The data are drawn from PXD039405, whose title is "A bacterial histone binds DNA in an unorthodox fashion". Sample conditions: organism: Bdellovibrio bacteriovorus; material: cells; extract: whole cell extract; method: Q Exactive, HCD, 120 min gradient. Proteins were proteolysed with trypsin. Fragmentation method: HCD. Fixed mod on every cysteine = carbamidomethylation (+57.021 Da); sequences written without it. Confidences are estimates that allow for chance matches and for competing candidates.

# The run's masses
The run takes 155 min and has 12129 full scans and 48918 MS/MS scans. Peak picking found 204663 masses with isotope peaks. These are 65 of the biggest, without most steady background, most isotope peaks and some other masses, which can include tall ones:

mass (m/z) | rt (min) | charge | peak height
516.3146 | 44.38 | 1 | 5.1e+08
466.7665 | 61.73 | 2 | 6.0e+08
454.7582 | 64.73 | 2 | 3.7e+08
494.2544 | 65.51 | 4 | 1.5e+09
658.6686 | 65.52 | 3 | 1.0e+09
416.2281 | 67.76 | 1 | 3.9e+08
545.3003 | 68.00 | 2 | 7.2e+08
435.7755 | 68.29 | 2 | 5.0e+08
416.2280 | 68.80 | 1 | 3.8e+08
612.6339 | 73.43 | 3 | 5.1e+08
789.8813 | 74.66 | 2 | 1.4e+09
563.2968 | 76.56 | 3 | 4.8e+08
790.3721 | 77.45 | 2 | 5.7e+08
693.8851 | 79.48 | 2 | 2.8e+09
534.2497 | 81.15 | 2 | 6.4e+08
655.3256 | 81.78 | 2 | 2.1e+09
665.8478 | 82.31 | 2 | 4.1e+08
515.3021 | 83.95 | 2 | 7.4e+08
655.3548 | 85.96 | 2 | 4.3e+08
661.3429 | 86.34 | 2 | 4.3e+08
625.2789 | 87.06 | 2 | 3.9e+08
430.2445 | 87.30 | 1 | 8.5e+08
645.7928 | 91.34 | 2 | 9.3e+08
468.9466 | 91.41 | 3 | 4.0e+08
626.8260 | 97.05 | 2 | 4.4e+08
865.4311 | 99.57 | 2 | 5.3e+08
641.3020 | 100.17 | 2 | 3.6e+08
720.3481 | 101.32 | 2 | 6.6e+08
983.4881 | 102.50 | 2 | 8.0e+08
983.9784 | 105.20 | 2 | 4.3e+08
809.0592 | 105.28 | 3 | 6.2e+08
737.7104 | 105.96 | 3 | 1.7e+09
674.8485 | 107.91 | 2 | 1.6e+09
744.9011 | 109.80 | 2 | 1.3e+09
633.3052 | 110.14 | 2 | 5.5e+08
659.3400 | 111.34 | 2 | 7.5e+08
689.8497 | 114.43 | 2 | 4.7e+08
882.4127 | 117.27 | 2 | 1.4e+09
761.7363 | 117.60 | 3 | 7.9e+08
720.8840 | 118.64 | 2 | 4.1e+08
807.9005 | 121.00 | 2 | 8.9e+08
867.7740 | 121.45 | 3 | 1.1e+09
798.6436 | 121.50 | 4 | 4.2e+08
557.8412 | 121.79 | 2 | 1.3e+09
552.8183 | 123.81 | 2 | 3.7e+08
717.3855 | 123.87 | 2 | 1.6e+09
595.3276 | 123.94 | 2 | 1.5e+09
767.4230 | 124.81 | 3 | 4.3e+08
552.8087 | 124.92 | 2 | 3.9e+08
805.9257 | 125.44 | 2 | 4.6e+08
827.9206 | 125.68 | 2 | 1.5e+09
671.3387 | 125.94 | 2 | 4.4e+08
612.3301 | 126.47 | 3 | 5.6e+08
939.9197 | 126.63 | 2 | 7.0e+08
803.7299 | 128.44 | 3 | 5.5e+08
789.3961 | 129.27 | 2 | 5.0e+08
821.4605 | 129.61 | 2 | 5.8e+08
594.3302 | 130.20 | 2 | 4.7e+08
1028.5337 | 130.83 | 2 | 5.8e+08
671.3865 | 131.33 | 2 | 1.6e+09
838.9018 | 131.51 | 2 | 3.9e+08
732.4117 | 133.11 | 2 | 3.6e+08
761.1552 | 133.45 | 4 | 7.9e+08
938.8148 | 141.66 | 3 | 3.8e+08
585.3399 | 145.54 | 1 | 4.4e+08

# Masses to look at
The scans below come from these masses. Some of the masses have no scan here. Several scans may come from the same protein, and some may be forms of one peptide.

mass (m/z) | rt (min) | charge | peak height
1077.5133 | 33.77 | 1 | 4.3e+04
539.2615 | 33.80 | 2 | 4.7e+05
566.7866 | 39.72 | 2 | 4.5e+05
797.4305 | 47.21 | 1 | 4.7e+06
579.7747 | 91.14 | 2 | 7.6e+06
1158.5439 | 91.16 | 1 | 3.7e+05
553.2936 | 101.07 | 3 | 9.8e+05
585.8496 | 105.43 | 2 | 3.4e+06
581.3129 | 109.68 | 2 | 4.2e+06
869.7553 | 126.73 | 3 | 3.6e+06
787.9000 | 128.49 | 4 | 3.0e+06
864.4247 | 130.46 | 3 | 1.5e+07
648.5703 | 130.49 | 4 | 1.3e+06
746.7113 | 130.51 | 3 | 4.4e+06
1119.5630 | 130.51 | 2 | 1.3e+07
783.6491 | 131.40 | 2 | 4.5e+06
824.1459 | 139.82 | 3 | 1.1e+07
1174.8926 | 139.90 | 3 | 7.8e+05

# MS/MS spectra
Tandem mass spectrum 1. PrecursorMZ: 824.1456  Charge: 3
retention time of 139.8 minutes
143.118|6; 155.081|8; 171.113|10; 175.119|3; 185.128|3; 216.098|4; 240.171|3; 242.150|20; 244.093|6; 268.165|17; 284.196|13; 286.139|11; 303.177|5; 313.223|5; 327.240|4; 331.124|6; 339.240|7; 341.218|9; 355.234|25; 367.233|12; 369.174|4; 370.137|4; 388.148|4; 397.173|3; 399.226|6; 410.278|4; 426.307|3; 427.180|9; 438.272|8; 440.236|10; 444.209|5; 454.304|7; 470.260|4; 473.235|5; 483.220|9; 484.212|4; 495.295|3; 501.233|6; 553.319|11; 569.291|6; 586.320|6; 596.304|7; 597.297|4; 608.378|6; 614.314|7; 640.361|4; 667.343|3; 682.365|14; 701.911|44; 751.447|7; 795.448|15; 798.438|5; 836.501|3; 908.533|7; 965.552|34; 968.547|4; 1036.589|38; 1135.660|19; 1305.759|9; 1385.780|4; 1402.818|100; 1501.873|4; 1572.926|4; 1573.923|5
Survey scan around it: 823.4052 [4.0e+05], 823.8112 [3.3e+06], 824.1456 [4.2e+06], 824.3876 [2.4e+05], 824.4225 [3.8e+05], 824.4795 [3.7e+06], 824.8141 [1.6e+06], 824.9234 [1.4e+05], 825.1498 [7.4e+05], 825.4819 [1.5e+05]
Peak identities: 175.119: y1 | 303.177: y2 | 440.236: y3 | 553.319: y4 | 682.365: y5 | 795.448: y6 | 908.533: y7 | 965.552: y8 | 1036.589: y9 | 1135.660: y10 | 1305.759: y12 | 1402.818: y13 | 701.911: y13(2+) | 1501.873: y14 | 751.447: y14(2+) | 1572.926: y15 | 836.501: y16(2+) | 444.209: b4 | 501.233: b5 | 614.314: b6 | 798.438: b8 | 968.547: b10 | 1385.780: y13-NH3 | 427.180: b4-NH3 | 483.220: b5-H2O | 596.304: b6-H2O | 473.235: a5 | 586.320: a6 | 143.118: int. GI-CO | 155.081: int. PG | 171.113: int. GI | 185.128: int. LA | 216.098: int. SQ | 242.150: int. AVA | 244.093: int. QD | 268.165: int. AVP | 284.196: int. GIL | 286.139: int. DGI | 331.124: int. SQD | 341.218: int. AVAV | 355.234: int. GILA | 367.233: int. VAVP | 388.148: int. SQDG | 399.226: int. DGIL | 438.272: int. PGLVA | 495.295: int. PGLVAG | 1573.923: y15 M+1
Best hit: LSQDGILAVAVPGLVAGLLEIHQR as its M+1 isotope
Confidence: confident
From: Glutathione hydrolase proenzyme (ggt, Q6MHR2)

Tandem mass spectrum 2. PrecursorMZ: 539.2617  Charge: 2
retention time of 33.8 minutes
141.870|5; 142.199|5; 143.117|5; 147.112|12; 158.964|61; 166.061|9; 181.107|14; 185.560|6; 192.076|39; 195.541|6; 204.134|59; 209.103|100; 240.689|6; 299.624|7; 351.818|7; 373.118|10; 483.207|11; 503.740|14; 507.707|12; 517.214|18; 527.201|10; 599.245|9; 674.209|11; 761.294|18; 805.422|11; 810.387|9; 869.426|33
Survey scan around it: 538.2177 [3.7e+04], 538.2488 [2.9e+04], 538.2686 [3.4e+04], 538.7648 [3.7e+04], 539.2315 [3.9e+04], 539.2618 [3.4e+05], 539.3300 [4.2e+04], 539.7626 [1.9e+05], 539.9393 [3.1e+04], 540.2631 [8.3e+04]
Peak identities: 147.112: y1 | 204.134: y2 | 503.740: y8(2+) | 209.103: b2 | 299.624: b5(2+) | 761.294: b6 | 805.422: y7-CH4SO | 810.387: b7-CH4SO | 181.107: a2 | 527.201: int. HQNM[+15.9949]
Best hit: AHQNM[+15.9949]YIGK
Confidence: confident
From: Glutathione hydrolase proenzyme (ggt, Q6MHR2)

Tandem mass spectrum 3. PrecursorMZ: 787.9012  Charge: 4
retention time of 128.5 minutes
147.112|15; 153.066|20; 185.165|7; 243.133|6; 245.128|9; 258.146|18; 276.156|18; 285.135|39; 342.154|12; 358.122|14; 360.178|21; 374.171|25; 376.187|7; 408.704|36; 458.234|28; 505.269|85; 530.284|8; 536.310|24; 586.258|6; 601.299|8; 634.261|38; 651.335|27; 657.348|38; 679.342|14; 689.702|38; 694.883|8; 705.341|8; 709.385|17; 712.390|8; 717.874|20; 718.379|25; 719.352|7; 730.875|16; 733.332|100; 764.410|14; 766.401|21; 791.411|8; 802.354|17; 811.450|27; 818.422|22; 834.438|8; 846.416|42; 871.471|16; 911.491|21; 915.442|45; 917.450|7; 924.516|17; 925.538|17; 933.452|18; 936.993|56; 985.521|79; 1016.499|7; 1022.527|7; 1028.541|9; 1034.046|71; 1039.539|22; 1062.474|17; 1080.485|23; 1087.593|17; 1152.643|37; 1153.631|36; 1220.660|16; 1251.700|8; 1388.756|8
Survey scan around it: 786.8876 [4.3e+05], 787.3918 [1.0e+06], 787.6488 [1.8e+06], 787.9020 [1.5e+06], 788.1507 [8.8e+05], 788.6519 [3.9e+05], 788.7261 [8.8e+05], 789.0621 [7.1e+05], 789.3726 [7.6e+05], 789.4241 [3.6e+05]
Peak identities: 147.112: y1 | 276.156: y2 | 536.310: y4 | 651.335: y5 | 764.410: y6 | 911.491: y7 | 1039.539: y8 | 1152.643: y9 | 1251.700: y10 | 1388.756: y11 | 694.883: y11(2+) | 936.993: y17(2+) | 985.521: y18(2+) | 657.348: y18(3+) | 1034.046: y19(2+) | 689.702: y19(3+) | 285.135: b2 | 342.154: b3 | 634.261: b5 | 733.332: b6 | 846.416: b7 | 933.452: b8 | 1080.485: b9 | 258.146: y2-H2O | 1022.527: y8-NH3 | 915.442: b8-H2O | 1062.474: b9-H2O | 818.422: a7 | 243.133: int. LE | 376.187: int. FLD | 505.269: int. YEVI
Best hit: FHGYEVISM[+15.9949]PPPSSGGVHVIQFLDFLEK as its M+2 isotope
Confidence: confident
From: Glutathione hydrolase proenzyme (ggt, Q6MHR2)

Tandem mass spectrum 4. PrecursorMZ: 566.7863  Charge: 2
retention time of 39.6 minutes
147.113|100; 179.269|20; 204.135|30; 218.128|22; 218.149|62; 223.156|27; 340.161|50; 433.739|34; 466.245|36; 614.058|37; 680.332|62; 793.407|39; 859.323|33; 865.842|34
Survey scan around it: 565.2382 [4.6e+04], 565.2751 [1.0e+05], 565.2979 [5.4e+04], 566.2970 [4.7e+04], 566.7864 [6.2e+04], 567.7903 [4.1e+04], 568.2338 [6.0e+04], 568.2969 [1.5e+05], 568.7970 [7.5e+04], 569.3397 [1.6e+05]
Peak identities: 147.113: y1 | 218.149: y2 | 680.332: y6 | 793.407: y7 | 340.161: b3
Best hit: TTHISM[+15.9949]IDAK
Confidence: leaning
From: Glutathione hydrolase proenzyme (ggt, Q6MHR2), if the peptide is right

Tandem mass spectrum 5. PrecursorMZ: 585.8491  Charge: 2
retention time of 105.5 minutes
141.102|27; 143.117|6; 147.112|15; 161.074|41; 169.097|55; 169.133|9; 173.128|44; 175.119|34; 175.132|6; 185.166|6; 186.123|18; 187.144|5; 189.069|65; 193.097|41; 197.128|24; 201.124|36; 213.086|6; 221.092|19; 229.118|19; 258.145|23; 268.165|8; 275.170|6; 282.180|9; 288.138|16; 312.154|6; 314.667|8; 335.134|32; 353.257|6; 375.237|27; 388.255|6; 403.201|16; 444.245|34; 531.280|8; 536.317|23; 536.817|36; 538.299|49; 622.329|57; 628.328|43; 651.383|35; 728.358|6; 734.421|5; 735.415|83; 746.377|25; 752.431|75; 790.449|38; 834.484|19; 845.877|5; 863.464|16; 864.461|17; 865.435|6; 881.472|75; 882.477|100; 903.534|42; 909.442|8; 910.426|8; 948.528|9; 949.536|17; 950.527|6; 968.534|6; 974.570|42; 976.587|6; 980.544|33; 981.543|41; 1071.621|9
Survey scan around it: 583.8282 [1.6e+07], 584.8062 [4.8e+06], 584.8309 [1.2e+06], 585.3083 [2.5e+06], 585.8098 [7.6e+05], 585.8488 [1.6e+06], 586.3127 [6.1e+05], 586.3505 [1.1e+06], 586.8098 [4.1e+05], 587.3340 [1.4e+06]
Peak identities: 147.112: y1 | 275.170: y2 | 388.255: y3 | 790.449: y7 | 903.534: y8 | 974.570: y9 | 1071.621: y10 | 536.317: y10(2+) | 197.128: b2 | 268.165: b3 | 258.145: y2-NH3 | 169.133: a2
Best hit: VPALGTMLIQK
Confidence: confident
From: Glutathione hydrolase proenzyme (ggt, Q6MHR2)

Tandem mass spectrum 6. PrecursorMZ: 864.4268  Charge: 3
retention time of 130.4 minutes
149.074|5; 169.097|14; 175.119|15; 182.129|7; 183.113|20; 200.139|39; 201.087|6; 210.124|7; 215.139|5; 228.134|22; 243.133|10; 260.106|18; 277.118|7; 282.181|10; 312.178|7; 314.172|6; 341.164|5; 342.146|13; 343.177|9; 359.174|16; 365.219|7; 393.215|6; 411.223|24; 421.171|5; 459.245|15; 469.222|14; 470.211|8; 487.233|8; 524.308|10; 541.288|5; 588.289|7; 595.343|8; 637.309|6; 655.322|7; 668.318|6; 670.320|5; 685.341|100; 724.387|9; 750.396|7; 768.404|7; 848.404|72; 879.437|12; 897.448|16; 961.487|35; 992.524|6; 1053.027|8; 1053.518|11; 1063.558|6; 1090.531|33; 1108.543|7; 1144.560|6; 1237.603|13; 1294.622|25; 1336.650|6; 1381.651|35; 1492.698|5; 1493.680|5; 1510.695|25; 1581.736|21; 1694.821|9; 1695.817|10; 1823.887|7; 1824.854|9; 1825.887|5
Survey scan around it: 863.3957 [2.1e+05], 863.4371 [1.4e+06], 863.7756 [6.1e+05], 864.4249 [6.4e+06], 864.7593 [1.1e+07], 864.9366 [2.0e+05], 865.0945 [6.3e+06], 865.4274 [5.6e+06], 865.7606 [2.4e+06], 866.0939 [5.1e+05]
Peak identities: 175.119: y1 | 312.178: y2 | 459.245: y3 | 588.289: y4 | 685.341: y5 | 343.177: y5(2+) | 848.404: y6 | 961.487: y7 | 1090.531: y8 | 1237.603: y9 | 1294.622: y10 | 1381.651: y11 | 1510.695: y12 | 1581.736: y13 | 1694.821: y14 | 1053.027: y18(2+) | 228.134: b2 | 359.174: b3 | 487.233: b4 | 655.322: b6 | 768.404: b7 | 897.448: b8 | 668.318: y5-NH3 | 1492.698: y12-H2O | 1493.680: y12-NH3 | 1108.543: y19-NH3(2+) | 210.124: b2-H2O | 341.164: b3-H2O | 342.146: b3-NH3 | 469.222: b4-H2O | 470.211: b4-NH3 | 637.309: b6-H2O | 750.396: b7-H2O | 879.437: b8-H2O | 992.524: b9-H2O | 1063.558: b10-H2O | 1336.650: b13-H2O | 200.139: a2 | 169.097: int. PA | 201.087: int. AE | 215.139: int. IE-CO | 243.133: int. IE | 260.106: int. MQ | 277.118: int. FE | 282.181: int. PAI | 314.172: int. AIE | 411.223: int. PAIE | 421.171: int. ESGF | 524.308: int. PAIEL | 595.343: int. PAIELA | 1695.817: y14 M+1
Best hit: QVMQPAIELAESGFEIYPEFHR
Confidence: confident
From: Glutathione hydrolase proenzyme (ggt, Q6MHR2)

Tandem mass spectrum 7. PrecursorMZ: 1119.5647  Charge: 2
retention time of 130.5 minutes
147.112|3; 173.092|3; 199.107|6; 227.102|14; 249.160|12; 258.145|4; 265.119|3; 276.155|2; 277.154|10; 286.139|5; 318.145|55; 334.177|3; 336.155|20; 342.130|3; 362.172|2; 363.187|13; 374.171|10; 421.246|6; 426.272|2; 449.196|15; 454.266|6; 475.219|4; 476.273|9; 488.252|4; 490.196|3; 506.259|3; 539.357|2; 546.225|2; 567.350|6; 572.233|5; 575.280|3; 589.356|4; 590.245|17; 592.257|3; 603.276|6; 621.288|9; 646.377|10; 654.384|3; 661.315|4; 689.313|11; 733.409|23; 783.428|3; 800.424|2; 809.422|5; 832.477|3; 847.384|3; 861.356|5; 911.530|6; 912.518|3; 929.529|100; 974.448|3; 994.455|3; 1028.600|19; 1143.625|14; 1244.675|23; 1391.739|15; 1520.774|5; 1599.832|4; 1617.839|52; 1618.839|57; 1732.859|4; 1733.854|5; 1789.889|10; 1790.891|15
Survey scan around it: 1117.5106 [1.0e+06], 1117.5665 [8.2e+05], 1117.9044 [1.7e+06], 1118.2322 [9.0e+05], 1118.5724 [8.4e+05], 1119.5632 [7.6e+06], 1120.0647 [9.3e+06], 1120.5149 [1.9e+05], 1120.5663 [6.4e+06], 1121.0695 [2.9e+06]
Peak identities: 147.112: y1 | 276.155: y2 | 363.187: y3 | 476.273: y4 | 589.356: y5 | 646.377: y6 | 733.409: y7 | 832.477: y8 | 929.529: y9 | 1028.600: y10 | 1143.625: y11 | 1244.675: y12 | 1391.739: y13 | 1520.774: y14 | 1617.839: y15 | 809.422: y15(2+) | 1732.859: y16 | 1789.889: y17 | 173.092: b2 | 336.155: b3 | 506.259: b5 | 621.288: b6 | 847.384: b8 | 994.455: b9 | 258.145: y2-H2O | 1599.832: y15-H2O | 800.424: y15-H2O(2+) | 318.145: b3-H2O | 488.252: b5-H2O | 603.276: b6-H2O | 199.107: int. PE-CO | 227.102: int. PE | 249.160: int. YL-CO | 265.119: int. TY | 277.154: int. YL | 286.139: int. LGD | 334.177: int. YLG | 342.130: int. DPE | 374.171: int. PEF | 454.266: int. PVSGL | 475.219: int. PEFT | 567.350: int. PVSGLL | 590.245: int. PEFTD | 689.313: int. PEFTDV | 1618.839: y15 M+1 | 1733.854: y16 M+1 | 1790.891: y17 M+1
Best hit: ATYLGDPEFTDVPVSGLLSEK
Confidence: confident
From: Glutathione hydrolase proenzyme (ggt, Q6MHR2)

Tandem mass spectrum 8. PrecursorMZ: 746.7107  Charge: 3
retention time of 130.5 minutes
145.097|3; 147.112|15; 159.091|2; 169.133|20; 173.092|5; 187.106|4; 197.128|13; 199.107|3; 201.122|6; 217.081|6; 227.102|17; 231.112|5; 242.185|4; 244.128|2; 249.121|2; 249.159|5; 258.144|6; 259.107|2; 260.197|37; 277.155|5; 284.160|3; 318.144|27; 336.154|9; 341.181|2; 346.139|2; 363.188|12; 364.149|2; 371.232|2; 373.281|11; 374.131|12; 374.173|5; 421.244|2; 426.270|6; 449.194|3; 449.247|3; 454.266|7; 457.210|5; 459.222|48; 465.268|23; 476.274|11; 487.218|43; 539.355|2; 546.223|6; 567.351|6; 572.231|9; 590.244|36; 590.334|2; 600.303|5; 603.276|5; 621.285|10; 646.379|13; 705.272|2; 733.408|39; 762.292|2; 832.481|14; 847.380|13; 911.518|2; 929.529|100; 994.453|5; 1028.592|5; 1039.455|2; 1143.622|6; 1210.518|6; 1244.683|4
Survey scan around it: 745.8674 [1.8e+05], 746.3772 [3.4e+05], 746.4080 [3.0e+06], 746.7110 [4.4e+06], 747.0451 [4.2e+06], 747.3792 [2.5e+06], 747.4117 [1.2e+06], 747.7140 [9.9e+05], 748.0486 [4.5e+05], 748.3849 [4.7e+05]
The same neutral mass as scan 7, at another charge and at about the same time. Shared peaks include that scan's y4, y6, y7, y8, y9, y10, y11 and y12.
Peak identities: 147.112: y1 | 363.188: y3 | 476.274: y4 | 646.379: y6 | 733.408: y7 | 832.481: y8 | 929.529: y9 | 465.268: y9(2+) | 1028.592: y10 | 1143.622: y11 | 1244.683: y12 | 173.092: b2 | 336.154: b3 | 449.247: b4 | 621.285: b6 | 847.380: b8 | 994.453: b9 | 1210.518: b11 | 258.144: y2-H2O | 911.518: y9-H2O | 318.144: b3-H2O | 603.276: b6-H2O | 145.097: a2 | 421.244: a4 | 169.133: int. VP-CO | 187.106: int. VS | 197.128: int. VP | 199.107: int. PE-CO | 201.122: int. LS | 217.081: int. TD | 227.102: int. PE | 231.112: int. FT-H2O | 244.128: int. VSG | 249.121: int. FT | 249.159: int. YL-CO | 277.155: int. YL | 284.160: int. PVS | 341.181: int. PVSG | 346.139: int. FTD-H2O | 364.149: int. FTD | 371.232: int. SGLL | 374.173: int. PEF | 454.266: int. PVSGL | 567.351: int. PVSGLL | 590.244: int. PEFTD
Best hit: ATYLGDPEFTDVPVSGLLSEK
Confidence: confident
From: Glutathione hydrolase proenzyme (ggt, Q6MHR2)

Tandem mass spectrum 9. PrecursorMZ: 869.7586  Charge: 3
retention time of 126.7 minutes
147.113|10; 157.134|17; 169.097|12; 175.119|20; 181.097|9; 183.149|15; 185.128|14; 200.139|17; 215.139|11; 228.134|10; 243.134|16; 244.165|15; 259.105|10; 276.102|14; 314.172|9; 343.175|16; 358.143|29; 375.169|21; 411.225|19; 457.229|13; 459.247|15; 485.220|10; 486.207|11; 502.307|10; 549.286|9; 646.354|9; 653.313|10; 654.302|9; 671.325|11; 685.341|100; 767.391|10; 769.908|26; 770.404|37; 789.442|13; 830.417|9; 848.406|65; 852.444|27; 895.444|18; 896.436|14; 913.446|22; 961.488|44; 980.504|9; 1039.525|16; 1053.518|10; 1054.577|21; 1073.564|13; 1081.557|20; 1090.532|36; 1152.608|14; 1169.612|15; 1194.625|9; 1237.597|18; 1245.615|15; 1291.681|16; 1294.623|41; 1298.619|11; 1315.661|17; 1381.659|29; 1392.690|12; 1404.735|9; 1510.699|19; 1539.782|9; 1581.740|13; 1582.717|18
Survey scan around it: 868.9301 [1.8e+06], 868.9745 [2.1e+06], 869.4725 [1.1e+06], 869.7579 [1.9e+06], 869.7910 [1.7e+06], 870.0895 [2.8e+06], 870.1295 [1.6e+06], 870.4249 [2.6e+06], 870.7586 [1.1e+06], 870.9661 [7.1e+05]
Against scan 6, this peptide measures about 16.00 Da heavier. Recurring here: that scan's y6, y7, y8, y9, y10, y11, y12 and y13. Moved by the same mass: that scan's b3 to 375.169, b6 to 671.325, b8 to 913.446.
Peak identities: 175.119: y1 | 459.247: y3 | 685.341: y5 | 343.175: y5(2+) | 848.406: y6 | 961.488: y7 | 1090.532: y8 | 1237.597: y9 | 1294.623: y10 | 1381.659: y11 | 1510.699: y12 | 1581.740: y13 | 228.134: b2 | 375.169: b3 | 671.325: b6 | 913.446: b8 | 358.143: b3-NH3 | 485.220: b4-H2O | 486.207: b4-NH3 | 653.313: b6-H2O | 200.139: a2 | 157.134: int. AI-CO | 169.097: int. PA | 185.128: int. AI | 215.139: int. IE-CO | 243.134: int. IE | 276.102: int. M[+15.9949]Q | 314.172: int. AIE | 411.225: int. PAIE
Best hit: QVM[+15.9949]QPAIELAESGFEIYPEFHR
Confidence: confident
From: Glutathione hydrolase proenzyme (ggt, Q6MHR2)

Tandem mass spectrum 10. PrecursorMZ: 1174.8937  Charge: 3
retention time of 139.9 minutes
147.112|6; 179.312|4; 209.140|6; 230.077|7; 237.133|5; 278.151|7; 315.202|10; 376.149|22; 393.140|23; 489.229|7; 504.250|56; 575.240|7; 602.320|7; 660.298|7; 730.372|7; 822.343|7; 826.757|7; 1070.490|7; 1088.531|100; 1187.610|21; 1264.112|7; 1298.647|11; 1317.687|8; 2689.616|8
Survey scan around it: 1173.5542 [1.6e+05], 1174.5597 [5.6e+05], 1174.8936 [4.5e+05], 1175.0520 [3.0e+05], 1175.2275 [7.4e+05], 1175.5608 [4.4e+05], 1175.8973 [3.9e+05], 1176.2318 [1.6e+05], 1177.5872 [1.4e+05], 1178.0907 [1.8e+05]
Peak identities: none
Best hit: none found

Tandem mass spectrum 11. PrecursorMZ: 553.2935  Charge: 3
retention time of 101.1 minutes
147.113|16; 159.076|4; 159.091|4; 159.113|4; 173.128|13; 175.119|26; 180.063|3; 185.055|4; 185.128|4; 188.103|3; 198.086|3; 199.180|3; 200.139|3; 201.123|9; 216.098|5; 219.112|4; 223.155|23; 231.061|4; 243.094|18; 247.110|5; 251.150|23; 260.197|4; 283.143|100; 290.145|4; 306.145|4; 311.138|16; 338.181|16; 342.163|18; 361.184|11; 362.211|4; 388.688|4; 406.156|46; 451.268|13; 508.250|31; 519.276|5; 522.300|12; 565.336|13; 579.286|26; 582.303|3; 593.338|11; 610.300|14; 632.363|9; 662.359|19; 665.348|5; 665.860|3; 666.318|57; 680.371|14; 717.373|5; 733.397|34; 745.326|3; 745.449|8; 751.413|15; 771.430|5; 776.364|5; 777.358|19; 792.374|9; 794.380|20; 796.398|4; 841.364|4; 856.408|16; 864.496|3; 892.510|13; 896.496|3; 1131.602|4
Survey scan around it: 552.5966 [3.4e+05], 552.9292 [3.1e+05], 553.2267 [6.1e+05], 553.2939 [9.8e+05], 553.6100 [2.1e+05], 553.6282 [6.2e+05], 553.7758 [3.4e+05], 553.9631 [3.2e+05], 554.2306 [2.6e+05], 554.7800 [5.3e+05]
Peak identities: 175.119: y1 | 290.145: y2 | 361.184: y3 | 508.250: y4 | 579.286: y5 | 666.318: y6 | 794.380: y7 | 201.123: b2 | 338.181: b3 | 451.268: b4 | 522.300: b5 | 593.338: b6 | 680.371: b7 | 751.413: b8 | 864.496: b9 | 776.364: y7-H2O | 777.358: y7-NH3 | 388.688: y7-H2O(2+) | 662.359: b7-H2O | 733.397: b8-H2O | 173.128: a2 | 159.076: int. AS | 185.128: int. LA | 188.103: int. QS-CO | 198.086: int. QS-H2O | 216.098: int. QS | 219.112: int. AF | 223.155: int. IH-CO | 251.150: int. IH | 306.145: int. SAF
Best hit: SIHLAASALQSAFADR
Confidence: confident
From: Glutathione hydrolase proenzyme (ggt, Q6MHR2)

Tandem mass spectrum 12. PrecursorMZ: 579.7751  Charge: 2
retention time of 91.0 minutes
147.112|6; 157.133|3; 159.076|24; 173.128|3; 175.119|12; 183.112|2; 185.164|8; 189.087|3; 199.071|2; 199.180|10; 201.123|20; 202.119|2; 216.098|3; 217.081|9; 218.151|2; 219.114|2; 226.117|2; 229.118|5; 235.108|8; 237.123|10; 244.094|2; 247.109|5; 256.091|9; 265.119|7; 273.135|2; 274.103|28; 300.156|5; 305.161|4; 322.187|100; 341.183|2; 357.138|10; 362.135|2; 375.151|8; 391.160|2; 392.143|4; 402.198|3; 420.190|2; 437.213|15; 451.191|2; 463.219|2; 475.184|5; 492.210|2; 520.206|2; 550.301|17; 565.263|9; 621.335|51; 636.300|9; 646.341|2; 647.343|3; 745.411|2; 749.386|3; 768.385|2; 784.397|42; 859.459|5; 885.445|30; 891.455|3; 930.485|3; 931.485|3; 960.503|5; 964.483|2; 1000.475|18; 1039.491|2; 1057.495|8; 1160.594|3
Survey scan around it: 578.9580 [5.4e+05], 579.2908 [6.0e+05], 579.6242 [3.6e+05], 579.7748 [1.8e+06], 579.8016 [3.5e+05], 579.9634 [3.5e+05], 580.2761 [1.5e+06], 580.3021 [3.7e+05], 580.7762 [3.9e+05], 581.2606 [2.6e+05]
Peak identities: 175.119: y1 | 322.187: y2 | 437.213: y3 | 550.301: y4 | 621.335: y5 | 784.397: y6 | 885.445: y7 | 1000.475: y8 | 1057.495: y9 | 159.076: b2 | 274.103: b3 | 375.151: b4 | 305.161: y2-NH3 | 420.190: y3-NH3 | 1039.491: y9-H2O | 256.091: b3-H2O | 357.138: b4-H2O | 520.206: b5-H2O | 189.087: int. DT-CO | 199.071: int. DT-H2O | 201.123: int. ID-CO | 217.081: int. DT | 229.118: int. ID | 235.108: int. YA | 237.123: int. TY-CO | 247.109: int. TY-H2O | 265.119: int. TY | 300.156: int. AID | 463.219: int. YAID
Best hit: TGDTYAIDFR
Confidence: confident
From: Glutathione hydrolase proenzyme (ggt, Q6MHR2)

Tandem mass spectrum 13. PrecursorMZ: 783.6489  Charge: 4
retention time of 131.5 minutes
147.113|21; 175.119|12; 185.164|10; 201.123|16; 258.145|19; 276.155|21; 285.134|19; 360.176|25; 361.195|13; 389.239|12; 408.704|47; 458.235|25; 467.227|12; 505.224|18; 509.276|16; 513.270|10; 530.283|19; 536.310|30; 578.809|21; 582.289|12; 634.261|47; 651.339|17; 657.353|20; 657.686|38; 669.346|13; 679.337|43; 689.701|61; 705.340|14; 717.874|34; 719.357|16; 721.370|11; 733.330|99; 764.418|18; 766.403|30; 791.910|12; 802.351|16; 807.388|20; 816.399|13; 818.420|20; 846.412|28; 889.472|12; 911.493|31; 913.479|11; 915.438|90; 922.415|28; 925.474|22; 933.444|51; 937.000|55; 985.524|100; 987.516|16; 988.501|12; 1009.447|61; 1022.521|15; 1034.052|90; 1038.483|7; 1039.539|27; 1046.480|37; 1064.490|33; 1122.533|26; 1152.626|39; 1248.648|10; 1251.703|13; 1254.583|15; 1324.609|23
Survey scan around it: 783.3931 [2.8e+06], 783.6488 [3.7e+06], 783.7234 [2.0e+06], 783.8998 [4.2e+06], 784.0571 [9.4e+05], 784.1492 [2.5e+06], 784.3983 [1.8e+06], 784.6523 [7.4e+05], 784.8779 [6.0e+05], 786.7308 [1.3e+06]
Peak identities: 147.113: y1 | 276.155: y2 | 389.239: y3 | 536.310: y4 | 651.339: y5 | 764.418: y6 | 911.493: y7 | 1039.539: y8 | 1152.626: y9 | 1251.703: y10 | 937.000: y17(2+) | 985.524: y18(2+) | 657.353: y18(3+) | 1034.052: y19(2+) | 689.701: y19(3+) | 285.134: b2 | 505.224: b4 | 634.261: b5 | 733.330: b6 | 846.412: b7 | 933.444: b8 | 467.227: b8(2+) | 1064.490: b9 | 258.145: y2-H2O | 1022.521: y8-NH3 | 915.438: b8-H2O | 1046.480: b9-H2O | 705.340: a6 | 818.420: a7 | 201.123: int. IS | 657.686: y18(3+) M+1
Best hit: FHGYEVISMPPPSSGGVHVIQFLDFLEK as its M+1 isotope
Confidence: confident
From: Glutathione hydrolase proenzyme (ggt, Q6MHR2)

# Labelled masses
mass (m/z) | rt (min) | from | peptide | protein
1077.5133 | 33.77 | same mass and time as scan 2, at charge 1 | AHQNM[+15.9949]YIGK | ggt
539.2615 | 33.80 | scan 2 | AHQNM[+15.9949]YIGK | ggt
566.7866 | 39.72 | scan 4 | TTHISM[+15.9949]IDAK (uncertain) | ggt, if the peptide is right
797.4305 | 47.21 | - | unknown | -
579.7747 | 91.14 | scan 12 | TGDTYAIDFR | ggt
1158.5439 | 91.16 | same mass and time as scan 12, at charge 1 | TGDTYAIDFR | ggt
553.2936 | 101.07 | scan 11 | SIHLAASALQSAFADR | ggt
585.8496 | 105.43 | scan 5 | VPALGTMLIQK | ggt
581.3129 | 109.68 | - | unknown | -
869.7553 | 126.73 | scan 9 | QVM[+15.9949]QPAIELAESGFEIYPEFHR | ggt
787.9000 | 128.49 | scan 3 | FHGYEVISM[+15.9949]PPPSSGGVHVIQFLDFLEK as its M+2 isotope | ggt
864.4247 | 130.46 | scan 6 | QVMQPAIELAESGFEIYPEFHR | ggt
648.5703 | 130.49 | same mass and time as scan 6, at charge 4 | QVMQPAIELAESGFEIYPEFHR | ggt
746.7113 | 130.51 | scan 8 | ATYLGDPEFTDVPVSGLLSEK | ggt
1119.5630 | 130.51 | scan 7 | ATYLGDPEFTDVPVSGLLSEK | ggt
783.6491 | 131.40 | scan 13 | FHGYEVISMPPPSSGGVHVIQFLDFLEK as its M+1 isotope | ggt
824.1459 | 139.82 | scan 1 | LSQDGILAVAVPGLVAGLLEIHQR as its M+1 isotope | ggt
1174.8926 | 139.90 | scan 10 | unknown | -

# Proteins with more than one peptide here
- Scans 1, 2, 3, 5, 6, 7, 8, 9, 11, 12 and 13: 8 peptides of Glutathione hydrolase proenzyme (ggt, Q6MHR2). These scans cover residues 103-112, 119-127, 135-158, 166-187, 213-223, 280-307 and 320-356 of its 577 residues. Scan 4 may belong here too.